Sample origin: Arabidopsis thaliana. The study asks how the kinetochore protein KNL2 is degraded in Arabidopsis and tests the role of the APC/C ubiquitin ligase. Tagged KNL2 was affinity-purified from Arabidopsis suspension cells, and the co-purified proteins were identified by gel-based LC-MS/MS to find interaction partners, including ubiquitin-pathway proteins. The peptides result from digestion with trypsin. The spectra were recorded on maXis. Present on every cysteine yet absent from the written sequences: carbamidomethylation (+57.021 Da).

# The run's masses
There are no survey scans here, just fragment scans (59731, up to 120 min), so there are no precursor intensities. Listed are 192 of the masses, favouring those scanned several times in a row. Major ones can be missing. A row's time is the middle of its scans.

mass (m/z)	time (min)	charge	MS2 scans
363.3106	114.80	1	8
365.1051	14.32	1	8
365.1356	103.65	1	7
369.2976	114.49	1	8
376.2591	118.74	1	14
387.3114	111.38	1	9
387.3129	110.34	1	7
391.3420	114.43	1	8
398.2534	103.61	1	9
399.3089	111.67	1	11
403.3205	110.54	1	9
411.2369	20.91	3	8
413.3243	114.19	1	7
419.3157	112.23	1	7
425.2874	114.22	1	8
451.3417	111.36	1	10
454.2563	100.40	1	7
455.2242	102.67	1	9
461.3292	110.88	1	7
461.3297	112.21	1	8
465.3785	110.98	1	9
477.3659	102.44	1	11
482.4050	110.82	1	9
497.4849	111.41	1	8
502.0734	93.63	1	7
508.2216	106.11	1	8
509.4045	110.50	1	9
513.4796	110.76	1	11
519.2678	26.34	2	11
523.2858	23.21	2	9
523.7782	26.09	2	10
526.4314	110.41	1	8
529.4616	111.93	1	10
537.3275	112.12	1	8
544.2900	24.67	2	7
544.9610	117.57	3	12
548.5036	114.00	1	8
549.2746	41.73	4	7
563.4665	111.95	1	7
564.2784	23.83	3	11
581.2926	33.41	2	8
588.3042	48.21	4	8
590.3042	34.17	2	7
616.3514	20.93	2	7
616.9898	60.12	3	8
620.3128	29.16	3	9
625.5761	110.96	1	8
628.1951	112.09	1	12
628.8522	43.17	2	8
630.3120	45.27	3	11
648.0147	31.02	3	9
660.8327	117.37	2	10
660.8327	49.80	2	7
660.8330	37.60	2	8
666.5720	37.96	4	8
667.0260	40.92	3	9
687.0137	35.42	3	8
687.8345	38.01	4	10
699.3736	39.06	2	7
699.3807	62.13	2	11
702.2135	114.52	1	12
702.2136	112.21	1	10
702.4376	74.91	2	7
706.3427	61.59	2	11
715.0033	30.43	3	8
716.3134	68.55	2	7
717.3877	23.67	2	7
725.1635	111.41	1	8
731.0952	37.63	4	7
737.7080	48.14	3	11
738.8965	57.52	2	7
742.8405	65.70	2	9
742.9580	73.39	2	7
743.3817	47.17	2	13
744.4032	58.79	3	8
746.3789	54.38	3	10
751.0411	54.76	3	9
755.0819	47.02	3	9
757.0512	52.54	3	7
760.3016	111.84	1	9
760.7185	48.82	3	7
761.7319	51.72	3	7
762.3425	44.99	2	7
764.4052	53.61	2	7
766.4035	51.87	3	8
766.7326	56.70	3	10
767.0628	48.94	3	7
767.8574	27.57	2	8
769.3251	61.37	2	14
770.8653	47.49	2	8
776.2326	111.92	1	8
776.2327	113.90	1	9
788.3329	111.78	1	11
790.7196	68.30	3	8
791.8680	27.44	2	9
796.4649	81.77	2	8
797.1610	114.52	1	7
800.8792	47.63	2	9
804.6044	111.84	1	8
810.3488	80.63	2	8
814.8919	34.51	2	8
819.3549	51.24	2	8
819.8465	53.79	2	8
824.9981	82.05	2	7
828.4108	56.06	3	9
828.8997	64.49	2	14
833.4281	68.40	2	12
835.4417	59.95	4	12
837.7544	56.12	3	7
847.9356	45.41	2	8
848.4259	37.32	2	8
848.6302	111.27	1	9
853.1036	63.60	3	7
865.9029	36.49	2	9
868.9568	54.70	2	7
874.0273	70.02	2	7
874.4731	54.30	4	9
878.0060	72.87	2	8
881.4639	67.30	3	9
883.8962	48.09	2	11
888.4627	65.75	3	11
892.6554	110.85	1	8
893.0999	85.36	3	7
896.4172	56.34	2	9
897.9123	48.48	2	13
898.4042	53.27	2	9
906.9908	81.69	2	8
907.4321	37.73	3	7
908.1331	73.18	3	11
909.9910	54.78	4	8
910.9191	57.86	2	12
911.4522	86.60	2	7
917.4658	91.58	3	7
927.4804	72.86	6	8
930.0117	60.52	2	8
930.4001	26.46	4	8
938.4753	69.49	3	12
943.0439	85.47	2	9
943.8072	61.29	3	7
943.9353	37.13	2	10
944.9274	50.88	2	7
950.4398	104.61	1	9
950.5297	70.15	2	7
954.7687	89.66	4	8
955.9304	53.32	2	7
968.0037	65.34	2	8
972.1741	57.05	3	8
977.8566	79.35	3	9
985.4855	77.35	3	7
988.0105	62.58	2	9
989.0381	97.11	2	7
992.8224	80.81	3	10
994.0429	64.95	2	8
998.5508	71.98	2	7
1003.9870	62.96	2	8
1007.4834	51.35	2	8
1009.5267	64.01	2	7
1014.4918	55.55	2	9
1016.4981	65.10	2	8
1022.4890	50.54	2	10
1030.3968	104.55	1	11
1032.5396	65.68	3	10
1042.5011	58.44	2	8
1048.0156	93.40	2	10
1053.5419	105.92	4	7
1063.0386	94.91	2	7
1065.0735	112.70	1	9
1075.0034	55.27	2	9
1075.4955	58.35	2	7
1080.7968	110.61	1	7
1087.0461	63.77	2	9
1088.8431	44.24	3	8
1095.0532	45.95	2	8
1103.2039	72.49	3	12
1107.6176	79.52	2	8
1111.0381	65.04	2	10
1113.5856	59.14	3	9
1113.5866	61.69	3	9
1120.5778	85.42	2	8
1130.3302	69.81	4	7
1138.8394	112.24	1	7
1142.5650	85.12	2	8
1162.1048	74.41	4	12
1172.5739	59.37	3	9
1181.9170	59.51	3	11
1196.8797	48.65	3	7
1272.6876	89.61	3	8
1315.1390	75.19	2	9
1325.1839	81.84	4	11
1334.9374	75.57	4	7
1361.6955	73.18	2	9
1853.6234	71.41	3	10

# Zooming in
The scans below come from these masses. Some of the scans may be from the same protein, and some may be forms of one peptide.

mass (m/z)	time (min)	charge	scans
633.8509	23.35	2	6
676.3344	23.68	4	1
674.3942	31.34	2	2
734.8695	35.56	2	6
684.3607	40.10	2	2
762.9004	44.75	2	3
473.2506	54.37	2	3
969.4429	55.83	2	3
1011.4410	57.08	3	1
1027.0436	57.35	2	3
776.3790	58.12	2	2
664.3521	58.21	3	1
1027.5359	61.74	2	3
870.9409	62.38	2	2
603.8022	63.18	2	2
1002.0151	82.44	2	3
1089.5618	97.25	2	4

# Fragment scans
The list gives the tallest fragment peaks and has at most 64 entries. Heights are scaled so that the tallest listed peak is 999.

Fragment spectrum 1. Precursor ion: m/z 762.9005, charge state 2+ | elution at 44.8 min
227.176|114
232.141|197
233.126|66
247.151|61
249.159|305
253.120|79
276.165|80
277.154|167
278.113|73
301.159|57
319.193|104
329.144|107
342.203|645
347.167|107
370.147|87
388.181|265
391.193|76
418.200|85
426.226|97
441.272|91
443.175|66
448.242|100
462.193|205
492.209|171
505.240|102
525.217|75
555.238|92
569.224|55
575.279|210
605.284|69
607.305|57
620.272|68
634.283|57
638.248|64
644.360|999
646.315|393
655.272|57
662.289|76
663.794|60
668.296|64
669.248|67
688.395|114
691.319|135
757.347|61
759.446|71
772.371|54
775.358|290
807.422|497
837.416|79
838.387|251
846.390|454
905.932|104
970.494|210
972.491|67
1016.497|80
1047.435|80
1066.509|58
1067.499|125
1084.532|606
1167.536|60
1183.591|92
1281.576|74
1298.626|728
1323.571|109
Fragment annotation: 644.360 (y6), 1298.626 (y11), 342.203 (b3), 1084.532 (y9), 807.422 (y7), 970.494 (y8), 492.209 (internal-DVNY), 1067.499 (y9-NH3), 227.176 (b2), 329.144 (internal-DVN), 319.193 (y3), 448.242 (y4), 1183.591 (y10), 441.272 (b4), 278.113 (internal-NY), 1066.509 (y9-H2O)
Top candidate: IIDVNYYPVETAK (near certain, 99%)
Probably co-isolated: SGPDTEVFWNDTR (2+), giving 276.165 (y2), 391.193 (y3), 505.240 (y4), 691.319 (y5), 838.387 (y6), 1167.536 (y9)

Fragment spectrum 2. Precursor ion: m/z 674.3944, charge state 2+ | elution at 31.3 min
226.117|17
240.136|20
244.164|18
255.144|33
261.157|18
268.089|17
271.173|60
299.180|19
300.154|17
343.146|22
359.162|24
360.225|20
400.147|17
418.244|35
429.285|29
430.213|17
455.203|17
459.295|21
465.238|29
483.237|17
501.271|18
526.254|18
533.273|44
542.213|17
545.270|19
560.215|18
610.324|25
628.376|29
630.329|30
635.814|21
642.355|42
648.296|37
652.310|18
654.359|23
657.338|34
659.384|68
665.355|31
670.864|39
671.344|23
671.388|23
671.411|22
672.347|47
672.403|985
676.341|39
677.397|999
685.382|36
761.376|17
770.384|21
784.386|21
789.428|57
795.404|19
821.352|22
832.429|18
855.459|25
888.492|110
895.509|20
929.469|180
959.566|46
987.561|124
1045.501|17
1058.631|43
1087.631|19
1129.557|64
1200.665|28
Fragment annotation: 987.561 (b9), 888.492 (b8), 789.428 (b7), 959.566 (a9), 642.355 (b6), 1200.665 (b11), 459.295 (y4), 360.225 (y3), 261.157 (y2)
Top candidate: RVLSGEFVVVNK with an M+1 precursor (likely, 80%)

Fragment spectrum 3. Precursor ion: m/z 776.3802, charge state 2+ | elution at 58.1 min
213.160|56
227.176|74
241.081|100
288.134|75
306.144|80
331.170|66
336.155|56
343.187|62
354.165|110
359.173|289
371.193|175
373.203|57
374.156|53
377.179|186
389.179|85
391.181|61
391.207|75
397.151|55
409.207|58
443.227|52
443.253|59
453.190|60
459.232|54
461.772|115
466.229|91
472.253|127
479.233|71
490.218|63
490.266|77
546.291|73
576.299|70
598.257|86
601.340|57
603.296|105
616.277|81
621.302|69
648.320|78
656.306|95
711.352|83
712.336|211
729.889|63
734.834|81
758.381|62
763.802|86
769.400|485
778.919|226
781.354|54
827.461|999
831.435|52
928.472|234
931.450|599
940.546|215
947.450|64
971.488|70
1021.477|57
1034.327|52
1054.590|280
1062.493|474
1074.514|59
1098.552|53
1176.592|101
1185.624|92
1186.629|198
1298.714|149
Fragment annotation: 931.450 (y8), 1062.493 (b10), 359.173 (b4-H2O), 377.179 (b4), 472.253 (b5-H2O), 603.296 (b6-H2O), 656.306 (internal-PWSAVD), 466.229 (y8 2+), 306.144 (b3), 648.320 (y6), 490.266 (b5), 288.134 (b3-H2O), 621.302 (b6), 391.181 (y3), 374.156 (y3-NH3)
Top candidate: GFTAIMPWSAVDEK (near certain, 99%)

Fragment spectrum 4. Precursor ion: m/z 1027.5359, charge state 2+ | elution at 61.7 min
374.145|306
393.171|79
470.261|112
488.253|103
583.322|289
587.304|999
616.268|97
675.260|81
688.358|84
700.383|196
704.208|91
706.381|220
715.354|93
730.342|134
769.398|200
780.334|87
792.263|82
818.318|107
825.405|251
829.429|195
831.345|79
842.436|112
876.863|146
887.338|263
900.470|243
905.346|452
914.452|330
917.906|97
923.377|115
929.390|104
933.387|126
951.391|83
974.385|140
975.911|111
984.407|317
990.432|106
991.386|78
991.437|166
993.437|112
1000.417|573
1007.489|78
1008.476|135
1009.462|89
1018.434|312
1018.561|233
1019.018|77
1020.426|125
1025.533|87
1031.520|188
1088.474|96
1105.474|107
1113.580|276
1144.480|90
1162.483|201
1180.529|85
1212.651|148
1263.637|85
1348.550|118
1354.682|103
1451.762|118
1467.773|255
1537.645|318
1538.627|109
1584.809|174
Fragment annotation: 587.304 (y5), 914.452 (y17 2+), 1113.580 (y10), 1467.773 (b14), 825.405 (b8-NH3), 900.470 (y8), 700.383 (y6), 829.429 (y7), 1584.809 (y15), 1212.651 (y11), 1451.762 (y14-H2O), 470.261 (b4), 842.436 (b8), 1354.682 (b13), 1019.018 (parent-NH3 2+)
Top candidate: LINEN[Deamidated]GSIVNVAEIPDDLK (very likely, 85%)

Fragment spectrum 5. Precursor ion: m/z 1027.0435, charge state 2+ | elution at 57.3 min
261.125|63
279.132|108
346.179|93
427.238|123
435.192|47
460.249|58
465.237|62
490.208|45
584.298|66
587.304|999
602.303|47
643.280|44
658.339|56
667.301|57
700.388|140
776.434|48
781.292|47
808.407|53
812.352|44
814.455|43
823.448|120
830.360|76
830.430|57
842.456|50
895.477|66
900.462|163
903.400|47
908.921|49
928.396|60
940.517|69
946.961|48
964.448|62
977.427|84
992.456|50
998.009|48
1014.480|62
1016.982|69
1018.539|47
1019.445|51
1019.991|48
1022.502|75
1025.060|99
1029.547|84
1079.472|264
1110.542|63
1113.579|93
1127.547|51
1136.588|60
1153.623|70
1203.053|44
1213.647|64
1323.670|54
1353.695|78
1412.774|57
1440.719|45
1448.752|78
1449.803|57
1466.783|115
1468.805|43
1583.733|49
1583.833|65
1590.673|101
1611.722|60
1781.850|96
Against scan 4, the neutral mass is about 0.98 Da lighter. The peaks in common include scan 4's y5, y6, y8 and y10. Moved by the same mass: scan 4's b13 to 1353.695, b14 to 1466.783, y15 to 1583.833.
Fragment annotation: 587.304 (y5), 900.462 (y8), 700.388 (y6), 1466.783 (b14), 1113.579 (y10), 1448.752 (b14-H2O), 1353.695 (b13), 1153.623 (b11), 940.517 (b9), 584.298 (b5), 1583.833 (y15), 1136.588 (b11-NH3), 1412.774 (y13), 1018.539 (parent-NH3 2+)
Top candidate: LINENGSIVNVAEIPDDLK (very likely, 90%)

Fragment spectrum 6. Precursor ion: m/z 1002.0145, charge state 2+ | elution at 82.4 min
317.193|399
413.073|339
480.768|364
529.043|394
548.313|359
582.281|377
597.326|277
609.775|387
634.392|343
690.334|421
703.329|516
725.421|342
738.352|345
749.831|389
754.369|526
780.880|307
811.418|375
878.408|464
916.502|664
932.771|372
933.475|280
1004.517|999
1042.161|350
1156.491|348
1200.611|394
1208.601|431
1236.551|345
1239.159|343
Fragment annotation: 916.502 (y8), 690.334 (y6), 317.193 (y3), 1200.611 (b11), 811.418 (b8), 597.326 (b6)
Top candidate: SPLIADDVFEIIMQNAAR (very likely, 90%)

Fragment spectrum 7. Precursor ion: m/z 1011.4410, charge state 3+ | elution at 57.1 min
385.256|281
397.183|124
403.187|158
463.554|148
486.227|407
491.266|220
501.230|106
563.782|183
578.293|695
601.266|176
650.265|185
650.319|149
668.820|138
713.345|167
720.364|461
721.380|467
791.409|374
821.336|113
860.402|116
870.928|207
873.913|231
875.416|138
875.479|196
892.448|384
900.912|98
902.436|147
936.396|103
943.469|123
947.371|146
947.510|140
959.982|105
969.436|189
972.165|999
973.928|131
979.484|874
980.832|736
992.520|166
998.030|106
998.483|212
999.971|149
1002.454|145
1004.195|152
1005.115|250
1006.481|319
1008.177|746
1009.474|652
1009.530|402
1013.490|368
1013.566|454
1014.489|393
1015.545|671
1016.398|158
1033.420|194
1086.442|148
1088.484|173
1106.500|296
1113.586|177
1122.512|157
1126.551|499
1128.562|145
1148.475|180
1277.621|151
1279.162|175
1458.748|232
Fragment annotation: 979.484 (y11), 578.293 (y6), 1126.551 (y12), 720.364 (y8), 486.227 (b5), 892.448 (y10), 791.409 (y9), 1106.500 (y23 2+), 491.266 (y5), 1033.420 (b10), 563.782 (y12 2+), 601.266 (b6), 1016.398 (b10-NH3), 875.416 (y10-NH3), 397.183 (b4-H2O), 821.336 (b8)
Top candidate: NQTAAN[Deamidated]GYPDPSSGEDSDVFSTAAASAAAMK (very likely, 85%)

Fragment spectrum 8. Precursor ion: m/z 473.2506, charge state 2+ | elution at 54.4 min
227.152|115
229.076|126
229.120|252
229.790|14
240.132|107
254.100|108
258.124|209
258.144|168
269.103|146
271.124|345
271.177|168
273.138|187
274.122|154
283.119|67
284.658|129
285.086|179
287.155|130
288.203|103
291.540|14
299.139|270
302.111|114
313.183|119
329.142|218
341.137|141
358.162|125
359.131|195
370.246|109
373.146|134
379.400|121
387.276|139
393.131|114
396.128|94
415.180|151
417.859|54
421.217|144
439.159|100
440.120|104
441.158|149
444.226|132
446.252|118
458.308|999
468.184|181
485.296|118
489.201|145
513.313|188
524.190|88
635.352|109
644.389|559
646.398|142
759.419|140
Fragment annotation: 458.308 (y4), 644.389 (y5), 271.177 (y2-NH3), 274.122 (a2), 759.419 (y6), 387.276 (y3), 302.111 (b2), 370.246 (y3-NH3), 288.203 (y2)
Top candidate: WDWAVLR (near certain, 99%)

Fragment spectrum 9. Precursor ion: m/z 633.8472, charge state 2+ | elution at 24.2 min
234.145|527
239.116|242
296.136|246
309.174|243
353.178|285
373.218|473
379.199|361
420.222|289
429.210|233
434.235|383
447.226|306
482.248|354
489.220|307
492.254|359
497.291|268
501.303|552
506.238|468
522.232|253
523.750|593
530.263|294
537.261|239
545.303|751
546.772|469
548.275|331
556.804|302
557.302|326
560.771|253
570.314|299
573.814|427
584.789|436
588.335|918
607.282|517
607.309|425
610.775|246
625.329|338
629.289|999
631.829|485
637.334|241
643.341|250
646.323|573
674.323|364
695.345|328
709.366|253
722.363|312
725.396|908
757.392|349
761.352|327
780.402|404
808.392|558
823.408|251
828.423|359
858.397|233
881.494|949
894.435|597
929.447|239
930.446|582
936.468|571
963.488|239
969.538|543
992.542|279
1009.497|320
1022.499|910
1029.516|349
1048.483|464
Fragment annotation: 881.494 (y8), 725.396 (y6), 625.329 (parent-NH3 2+)
Top candidate: SAGGIGVSVHNIR (toss-up, 60%)

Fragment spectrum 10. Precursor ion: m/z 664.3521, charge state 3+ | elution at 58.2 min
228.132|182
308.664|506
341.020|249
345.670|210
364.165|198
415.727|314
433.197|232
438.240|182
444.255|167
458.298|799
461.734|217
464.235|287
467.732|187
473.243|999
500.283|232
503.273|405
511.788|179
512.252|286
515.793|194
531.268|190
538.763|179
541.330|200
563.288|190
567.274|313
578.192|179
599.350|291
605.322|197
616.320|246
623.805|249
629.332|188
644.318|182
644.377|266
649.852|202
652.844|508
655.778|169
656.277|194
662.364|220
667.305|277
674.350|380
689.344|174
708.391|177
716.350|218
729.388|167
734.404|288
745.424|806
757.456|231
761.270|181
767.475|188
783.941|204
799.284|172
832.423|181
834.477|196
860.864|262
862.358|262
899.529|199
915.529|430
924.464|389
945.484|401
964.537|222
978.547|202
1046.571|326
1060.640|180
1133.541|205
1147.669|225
Fragment annotation: 473.243 (b8 2+), 745.424 (y6), 458.298 (y4), 308.664 (b5 2+), 915.529 (y8), 945.484 (b8), 1046.571 (y9), 415.727 (b7 2+), 567.274 (b10 2+), 464.235 (b8-H2O 2+), 616.320 (b5), 1133.541 (b10), 541.330 (y5-H2O), 538.763 (b9 2+)
Top candidate: HLLHDLTDMGLWTPTLK (very likely, 90%)

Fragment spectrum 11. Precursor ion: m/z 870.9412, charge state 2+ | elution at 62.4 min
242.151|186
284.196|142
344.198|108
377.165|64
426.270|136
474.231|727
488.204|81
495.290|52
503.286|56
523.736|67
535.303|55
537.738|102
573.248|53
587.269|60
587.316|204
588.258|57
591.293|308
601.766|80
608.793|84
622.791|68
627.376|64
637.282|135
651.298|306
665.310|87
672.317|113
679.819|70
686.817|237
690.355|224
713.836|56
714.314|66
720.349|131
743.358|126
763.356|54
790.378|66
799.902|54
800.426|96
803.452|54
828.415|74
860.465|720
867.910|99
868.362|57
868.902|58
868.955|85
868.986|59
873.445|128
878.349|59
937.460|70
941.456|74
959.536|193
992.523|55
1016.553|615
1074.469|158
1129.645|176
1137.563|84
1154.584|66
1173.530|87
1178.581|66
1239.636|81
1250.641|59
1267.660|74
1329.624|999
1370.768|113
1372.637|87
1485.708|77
Fragment annotation: 1329.624 (y11), 474.231 (y4), 587.316 (y5), 284.196 (b3), 720.349 (y12-H2O 2+), 800.426 (y7), 665.310 (y11 2+), 941.456 (b8), 1267.660 (b11)
Top candidate: GILQPDMWNVIPSDR (very likely, 90%)

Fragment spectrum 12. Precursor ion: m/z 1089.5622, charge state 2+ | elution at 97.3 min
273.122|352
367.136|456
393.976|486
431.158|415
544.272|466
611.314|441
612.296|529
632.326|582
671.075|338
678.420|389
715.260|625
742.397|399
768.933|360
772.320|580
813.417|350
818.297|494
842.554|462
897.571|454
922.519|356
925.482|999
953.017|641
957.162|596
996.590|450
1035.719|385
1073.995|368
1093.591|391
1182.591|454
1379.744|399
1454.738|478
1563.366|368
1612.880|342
Fragment annotation: 953.017 (y18 2+), 612.296 (b7), 1454.738 (b15), 1182.591 (y10)
Top candidate: DASPAGLLSIADETLTEFISK (likely, 75%)

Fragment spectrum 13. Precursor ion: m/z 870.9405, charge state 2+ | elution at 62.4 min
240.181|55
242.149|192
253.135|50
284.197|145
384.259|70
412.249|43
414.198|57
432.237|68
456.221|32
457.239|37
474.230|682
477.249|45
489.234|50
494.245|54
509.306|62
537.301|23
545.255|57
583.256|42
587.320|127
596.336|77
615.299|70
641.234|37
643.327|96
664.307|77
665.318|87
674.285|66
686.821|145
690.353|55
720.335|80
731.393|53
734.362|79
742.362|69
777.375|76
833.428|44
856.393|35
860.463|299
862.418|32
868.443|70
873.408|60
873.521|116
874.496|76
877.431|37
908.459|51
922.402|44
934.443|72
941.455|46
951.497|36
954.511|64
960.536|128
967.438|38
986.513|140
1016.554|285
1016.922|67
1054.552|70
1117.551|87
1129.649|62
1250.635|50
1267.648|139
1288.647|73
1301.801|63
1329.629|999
The same precursor as scan 11 and at about the same time. The peaks in common include scan 11's b3, b8, b11, y4, y5, y11 and y11 2+.
Fragment annotation: 1329.629 (y11), 474.230 (y4), 242.149 (internal-LQ), 284.197 (b3), 986.513 (y8), 1267.648 (b11), 587.320 (y5), 1117.551 (y9), 665.318 (y11 2+), 720.335 (y12-H2O 2+), 777.375 (y13-NH3 2+), 509.306 (b5), 1250.635 (b11-NH3), 941.455 (b8), 833.428 (y14-H2O 2+), 456.221 (y4-H2O), 862.418 (parent-NH3 2+)
Top candidate: GILQPDMWNVIPSDR (near certain, 99%)

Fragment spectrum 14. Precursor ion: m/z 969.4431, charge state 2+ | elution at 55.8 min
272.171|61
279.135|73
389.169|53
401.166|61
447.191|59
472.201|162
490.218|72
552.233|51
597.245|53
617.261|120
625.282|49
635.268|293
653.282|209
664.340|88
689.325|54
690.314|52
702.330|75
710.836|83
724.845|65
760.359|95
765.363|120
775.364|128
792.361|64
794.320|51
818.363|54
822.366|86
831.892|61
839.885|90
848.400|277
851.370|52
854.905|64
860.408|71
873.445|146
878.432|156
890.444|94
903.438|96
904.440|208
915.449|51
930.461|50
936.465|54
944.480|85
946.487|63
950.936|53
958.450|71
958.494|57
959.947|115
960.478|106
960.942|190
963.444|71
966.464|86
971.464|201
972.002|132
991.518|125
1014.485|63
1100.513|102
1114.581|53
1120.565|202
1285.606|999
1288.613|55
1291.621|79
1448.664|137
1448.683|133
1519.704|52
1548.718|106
Fragment annotation: 1285.606 (y11), 635.268 (b6-H2O), 653.282 (b6), 960.942 (parent-NH3 2+), 472.201 (b5-H2O), 1448.664 (y12), 760.359 (y13 2+), 490.218 (b5), 724.845 (y12 2+), 1014.485 (y8), 401.166 (b4-H2O), 389.169 (internal-ESTA), 1519.704 (y13), 625.282 (a6)
Top candidate: TESTAYPSSFDFTDTLR (very likely, 90%)

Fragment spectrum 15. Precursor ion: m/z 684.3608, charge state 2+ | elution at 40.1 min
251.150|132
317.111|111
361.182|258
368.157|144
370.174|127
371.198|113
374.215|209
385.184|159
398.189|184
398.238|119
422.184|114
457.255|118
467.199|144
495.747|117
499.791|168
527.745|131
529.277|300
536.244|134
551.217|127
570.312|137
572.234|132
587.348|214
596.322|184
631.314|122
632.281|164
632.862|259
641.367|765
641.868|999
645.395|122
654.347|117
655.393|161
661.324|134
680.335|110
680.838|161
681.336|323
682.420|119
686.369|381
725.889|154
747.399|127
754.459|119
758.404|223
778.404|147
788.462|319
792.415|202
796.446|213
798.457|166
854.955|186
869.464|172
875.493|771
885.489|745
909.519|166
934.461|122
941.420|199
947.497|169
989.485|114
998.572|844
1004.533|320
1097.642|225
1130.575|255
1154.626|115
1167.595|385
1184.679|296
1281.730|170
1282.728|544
Fragment annotation: 875.493 (y8), 1167.595 (y10), 1004.533 (y9), 788.462 (y7), 374.215 (y3)
Top candidate: SLYESSTLLAQR (very likely, 85%)

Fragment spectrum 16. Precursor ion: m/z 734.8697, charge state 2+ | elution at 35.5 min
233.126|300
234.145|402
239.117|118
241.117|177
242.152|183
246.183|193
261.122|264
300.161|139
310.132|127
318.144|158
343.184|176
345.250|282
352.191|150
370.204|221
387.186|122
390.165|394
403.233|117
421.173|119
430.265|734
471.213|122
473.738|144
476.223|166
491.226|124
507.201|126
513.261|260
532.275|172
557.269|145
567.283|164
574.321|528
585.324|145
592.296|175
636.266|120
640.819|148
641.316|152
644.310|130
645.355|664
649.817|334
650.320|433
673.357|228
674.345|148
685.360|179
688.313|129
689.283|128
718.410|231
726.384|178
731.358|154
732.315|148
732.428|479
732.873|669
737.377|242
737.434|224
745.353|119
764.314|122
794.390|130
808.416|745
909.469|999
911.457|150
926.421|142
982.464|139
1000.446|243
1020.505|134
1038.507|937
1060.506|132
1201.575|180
Fragment annotation: 909.469 (y9), 1038.507 (y10), 808.416 (y8), 430.265 (y4), 645.355 (y7), 574.321 (y6), 650.320 (y12 2+ iso1), 234.145 (y2), 390.165 (internal-PYE), 649.817 (y12 2+), 1201.575 (y11), 318.144 (internal-GPY), 641.316 (y12-H2O 2+ iso1), 640.819 (y12-H2O 2+), 1020.505 (y10-H2O)
Top candidate: LGPYETYAGSPVSK (near certain, 99%)

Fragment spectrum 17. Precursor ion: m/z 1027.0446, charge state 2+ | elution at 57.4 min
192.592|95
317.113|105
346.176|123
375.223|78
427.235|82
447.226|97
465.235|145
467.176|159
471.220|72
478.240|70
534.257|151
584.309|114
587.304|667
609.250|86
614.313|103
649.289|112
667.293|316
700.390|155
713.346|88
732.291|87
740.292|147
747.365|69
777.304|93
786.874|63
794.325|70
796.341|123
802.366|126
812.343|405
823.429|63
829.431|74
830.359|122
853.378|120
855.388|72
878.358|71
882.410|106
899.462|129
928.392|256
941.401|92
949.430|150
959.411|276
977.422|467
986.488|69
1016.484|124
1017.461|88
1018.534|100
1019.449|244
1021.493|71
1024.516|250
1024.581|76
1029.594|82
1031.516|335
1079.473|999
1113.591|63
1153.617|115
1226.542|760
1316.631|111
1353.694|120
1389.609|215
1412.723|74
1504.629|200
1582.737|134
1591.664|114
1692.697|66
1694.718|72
Same precursor as scan 5 and at about the same time. The peaks in common include that scan's b5, b11, b13, y5, y6 and y10.
Fragment annotation: 587.304 (y5), 700.390 (y6), 1353.694 (b13), 1153.617 (b11), 584.309 (b5), 1018.534 (parent-NH3 2+), 375.223 (y3), 829.431 (y7), 823.429 (b8-H2O), 1113.591 (y10)
Top candidate: LINENGSIVNVAEIPDDLK (very likely, 90%)

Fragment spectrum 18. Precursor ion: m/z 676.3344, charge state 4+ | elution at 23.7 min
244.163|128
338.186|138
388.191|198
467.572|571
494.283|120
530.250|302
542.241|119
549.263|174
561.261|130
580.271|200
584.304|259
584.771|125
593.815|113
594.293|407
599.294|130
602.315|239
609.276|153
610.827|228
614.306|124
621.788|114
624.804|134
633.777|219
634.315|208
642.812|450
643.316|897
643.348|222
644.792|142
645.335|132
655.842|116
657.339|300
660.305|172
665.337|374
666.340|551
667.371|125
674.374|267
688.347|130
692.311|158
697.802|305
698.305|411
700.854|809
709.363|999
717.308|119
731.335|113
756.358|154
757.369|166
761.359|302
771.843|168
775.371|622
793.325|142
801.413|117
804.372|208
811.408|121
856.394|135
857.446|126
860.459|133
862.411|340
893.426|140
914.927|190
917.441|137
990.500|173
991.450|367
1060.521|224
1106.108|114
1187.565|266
Fragment annotation: 643.316 (b19 3+), 700.854 (b14-H2O 2+), 775.371 (y7), 666.340 (b13 2+), 642.812 (y12 2+), 594.293 (y11 2+), 991.450 (y9), 862.411 (y8), 657.339 (b13-H2O 2+), 1187.565 (y11), 602.315 (b12 2+), 388.191 (y7 2+), 660.305 (y6-H2O), 757.369 (y7-H2O), 338.186 (b3), 614.306 (b18 3+), 494.283 (b4)
Top candidate: SHLRPPGNISGSQSPPVESPGSYHSK (very likely, 90%)

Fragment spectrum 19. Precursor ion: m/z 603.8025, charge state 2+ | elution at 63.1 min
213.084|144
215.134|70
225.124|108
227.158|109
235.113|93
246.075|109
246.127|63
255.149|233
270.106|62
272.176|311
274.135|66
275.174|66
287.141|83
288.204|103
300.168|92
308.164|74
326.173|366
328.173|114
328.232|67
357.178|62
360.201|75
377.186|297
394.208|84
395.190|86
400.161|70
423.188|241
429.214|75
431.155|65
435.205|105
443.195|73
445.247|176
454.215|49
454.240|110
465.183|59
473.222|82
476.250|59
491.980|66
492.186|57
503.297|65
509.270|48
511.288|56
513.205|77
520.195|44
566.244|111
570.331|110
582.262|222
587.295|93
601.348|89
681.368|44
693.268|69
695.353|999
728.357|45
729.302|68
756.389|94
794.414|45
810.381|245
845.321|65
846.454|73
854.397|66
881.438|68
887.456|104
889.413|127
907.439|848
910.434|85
Fragment annotation: 695.353 (y5), 907.439 (y7), 272.176 (a2), 810.381 (y6), 582.262 (y4), 889.413 (y7-H2O), 435.205 (y3), 300.168 (b2), 454.215 (y7 2+)
Top candidate: WLPDLFMER (near certain, 99%)

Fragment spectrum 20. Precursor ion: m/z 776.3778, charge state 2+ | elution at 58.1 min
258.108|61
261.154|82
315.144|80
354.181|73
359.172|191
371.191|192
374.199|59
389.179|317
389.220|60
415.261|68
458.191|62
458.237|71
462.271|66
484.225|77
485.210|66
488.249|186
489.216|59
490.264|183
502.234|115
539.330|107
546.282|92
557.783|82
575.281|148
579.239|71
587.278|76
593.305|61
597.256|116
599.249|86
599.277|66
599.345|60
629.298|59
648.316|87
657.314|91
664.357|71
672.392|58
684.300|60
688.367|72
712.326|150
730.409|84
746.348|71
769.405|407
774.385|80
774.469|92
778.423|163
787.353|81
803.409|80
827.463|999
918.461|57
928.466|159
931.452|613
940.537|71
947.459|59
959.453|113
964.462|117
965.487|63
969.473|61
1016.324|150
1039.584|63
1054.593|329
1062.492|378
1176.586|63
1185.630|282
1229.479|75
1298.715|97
The same precursor as scan 3 and at about the same time. Recurring here: scan 3's b5, b10, y6 and y8.
Fragment annotation: 931.452 (y8), 1062.492 (b10), 359.172 (b4-H2O), 490.264 (b5), 648.316 (y6), 462.271 (a5)
Top candidate: GFTAIMPWSAVDEK (very likely, 90%)

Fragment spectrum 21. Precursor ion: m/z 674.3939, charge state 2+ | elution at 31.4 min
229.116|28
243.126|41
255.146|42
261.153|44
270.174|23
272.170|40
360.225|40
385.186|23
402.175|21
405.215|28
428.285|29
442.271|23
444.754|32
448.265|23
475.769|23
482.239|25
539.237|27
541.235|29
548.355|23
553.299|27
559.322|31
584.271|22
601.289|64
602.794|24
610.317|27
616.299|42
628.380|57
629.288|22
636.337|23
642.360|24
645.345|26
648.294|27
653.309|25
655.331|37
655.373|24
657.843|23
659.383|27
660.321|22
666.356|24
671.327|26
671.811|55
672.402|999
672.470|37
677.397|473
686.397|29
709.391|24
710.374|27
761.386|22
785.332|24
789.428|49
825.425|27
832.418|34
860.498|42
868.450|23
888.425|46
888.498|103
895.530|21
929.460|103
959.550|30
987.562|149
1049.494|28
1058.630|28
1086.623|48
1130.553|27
Fragment annotation: 987.562 (b9), 888.498 (b8), 789.428 (b7), 1086.623 (b10), 261.153 (y2), 860.498 (a8), 360.225 (y3), 444.754 (b8 2+), 642.360 (b6), 442.271 (y4-NH3)
Top candidate: RVLSGEFVVVNK with an M+1 precursor (toss-up, 60%)

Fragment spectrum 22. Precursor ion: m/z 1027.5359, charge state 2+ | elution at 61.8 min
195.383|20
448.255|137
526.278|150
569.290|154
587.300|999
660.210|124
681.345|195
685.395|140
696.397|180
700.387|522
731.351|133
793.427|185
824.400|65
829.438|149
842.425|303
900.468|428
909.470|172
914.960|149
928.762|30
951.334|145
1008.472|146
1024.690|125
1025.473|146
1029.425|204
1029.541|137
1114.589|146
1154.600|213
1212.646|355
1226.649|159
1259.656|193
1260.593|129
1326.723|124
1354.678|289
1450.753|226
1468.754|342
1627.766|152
Same precursor as scan 4 and at about the same time. The peaks in common include scan 4's b8, b13, y5, y6, y7, y8 and y11.
Fragment annotation: 587.300 (y5), 700.387 (y6), 900.468 (y8), 1212.646 (y11), 842.425 (b8), 1354.678 (b13), 1450.753 (b14-NH3), 1154.600 (b11), 569.290 (y5-H2O), 829.438 (y7), 824.400 (b8-H2O)
Top candidate: LINEN[Deamidated]GSIVNVAEIPDDLK (likely, 75%); or LIN[Deamidated]ENGSIVNVAEIPDDLK (long shot, 10%)
Same sequence; the site is what is uncertain.

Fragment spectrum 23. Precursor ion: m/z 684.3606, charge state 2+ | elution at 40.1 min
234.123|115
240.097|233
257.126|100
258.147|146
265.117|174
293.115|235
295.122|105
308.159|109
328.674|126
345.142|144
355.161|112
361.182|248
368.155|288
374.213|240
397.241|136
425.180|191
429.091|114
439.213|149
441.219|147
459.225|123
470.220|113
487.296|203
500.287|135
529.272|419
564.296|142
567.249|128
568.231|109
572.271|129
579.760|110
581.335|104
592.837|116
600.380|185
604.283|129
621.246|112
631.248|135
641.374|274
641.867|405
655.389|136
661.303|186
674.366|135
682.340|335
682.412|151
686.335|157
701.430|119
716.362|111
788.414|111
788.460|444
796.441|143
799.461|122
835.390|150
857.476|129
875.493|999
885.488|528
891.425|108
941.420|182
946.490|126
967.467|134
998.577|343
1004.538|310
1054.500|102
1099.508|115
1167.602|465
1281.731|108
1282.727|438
The same precursor as scan 15 and at about the same time. Shared peaks include scan 15's y3, y7, y8, y9 and y10.
Fragment annotation: 875.493 (y8), 1167.602 (y10), 788.460 (y7), 1004.538 (y9), 374.213 (y3), 487.296 (y4), 600.380 (y5), 857.476 (y8-H2O), 701.430 (y6)
Top candidate: SLYESSTLLAQR (near certain, 99%)

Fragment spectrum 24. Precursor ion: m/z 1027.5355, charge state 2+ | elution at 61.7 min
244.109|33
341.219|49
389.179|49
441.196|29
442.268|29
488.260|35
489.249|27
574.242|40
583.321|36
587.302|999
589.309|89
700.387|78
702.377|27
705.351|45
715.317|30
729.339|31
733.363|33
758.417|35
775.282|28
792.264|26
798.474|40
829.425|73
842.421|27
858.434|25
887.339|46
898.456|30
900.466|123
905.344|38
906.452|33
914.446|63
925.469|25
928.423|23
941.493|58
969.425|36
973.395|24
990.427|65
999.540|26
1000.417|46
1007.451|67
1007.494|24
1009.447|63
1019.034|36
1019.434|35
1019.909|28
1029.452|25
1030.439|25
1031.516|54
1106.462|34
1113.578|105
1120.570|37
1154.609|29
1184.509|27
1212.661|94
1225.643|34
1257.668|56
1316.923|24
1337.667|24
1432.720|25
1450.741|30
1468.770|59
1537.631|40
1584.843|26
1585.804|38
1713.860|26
The same precursor as scan 4 and at about the same time. The peaks in common include scan 4's y5, y6, y7, y8, y10, y11, y15 and y17 2+.
Fragment annotation: 587.302 (y5), 900.466 (y8), 1113.578 (y10), 1212.661 (y11), 700.387 (y6), 829.425 (y7), 914.446 (y17 2+), 941.493 (b9), 341.219 (b3), 1019.034 (parent-NH3 2+), 1225.643 (b12), 729.339 (b7), 1450.741 (b14-NH3), 441.196 (internal-IPDD), 1154.609 (b11), 842.421 (b8), 1713.860 (y16), 999.540 (y9), 1584.843 (y15), 1337.667 (b13-NH3)
Top candidate: LINEN[Deamidated]GSIVNVAEIPDDLK (very likely, 95%)

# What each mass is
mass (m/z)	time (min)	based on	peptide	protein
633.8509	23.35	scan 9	SAGGIGVSVHNIR (uncertain)	RNR1, if the peptide is right
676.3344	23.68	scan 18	SHLRPPGNISGSQSPPVESPGSYHSK	AUXI1
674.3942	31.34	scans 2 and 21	RVLSGEFVVVNK with an M+1 precursor (uncertain)	RNR1, if the peptide is right
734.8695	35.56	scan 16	LGPYETYAGSPVSK	RNR1
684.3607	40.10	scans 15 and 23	SLYESSTLLAQR	ATHB-8
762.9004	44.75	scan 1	IIDVNYYPVETAK	RNR1
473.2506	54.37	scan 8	WDWAVLR	RNR1
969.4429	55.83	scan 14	TESTAYPSSFDFTDTLR	At2g32000
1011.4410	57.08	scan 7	NQTAAN[Deamidated]GYPDPSSGEDSDVFSTAAASAAAMK	AUXI1 (or a close relative)
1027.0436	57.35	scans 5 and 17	LINENGSIVNVAEIPDDLK	RNR1
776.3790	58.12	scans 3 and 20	GFTAIMPWSAVDEK	At2g32000
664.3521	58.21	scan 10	HLLHDLTDMGLWTPTLK	RNR1
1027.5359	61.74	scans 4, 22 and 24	LINEN[Deamidated]GSIVNVAEIPDDLK	RNR1
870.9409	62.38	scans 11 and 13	GILQPDMWNVIPSDR	RNR1
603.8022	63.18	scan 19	WLPDLFMER	RNR1
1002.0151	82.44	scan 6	SPLIADDVFEIIMQNAAR	RNR1
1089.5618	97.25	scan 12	DASPAGLLSIADETLTEFISK (uncertain)	ATHB-8, if the peptide is right

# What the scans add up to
- Scans 1, 4, 5, 6, 8, 10, 11, 13, 16, 17, 19, 22 and 24: 8 peptides of Ribonucleoside-diphosphate reductase large subunit (RNR1, Q9SJ20). These scans cover residues 113-130, 333-341, 499-511, 569-604, 659-675 and 678-696 of its 816 residues. Scans 2, 9 and 21 may belong here too.
- Scans 3, 14 and 20: 2 peptides of DNA topoisomerase 3-beta (At2g32000, F4ISQ7). These scans cover residues 334-350 and 446-459 of its 865 residues.
- Scans 7 and 18: 2 peptides of Auxilin-related protein 1 (AUXI1, Q9SU08). These scans cover residues 299-324 and 431-461 of its 904 residues. 1 of the peptides could also come from a close relative.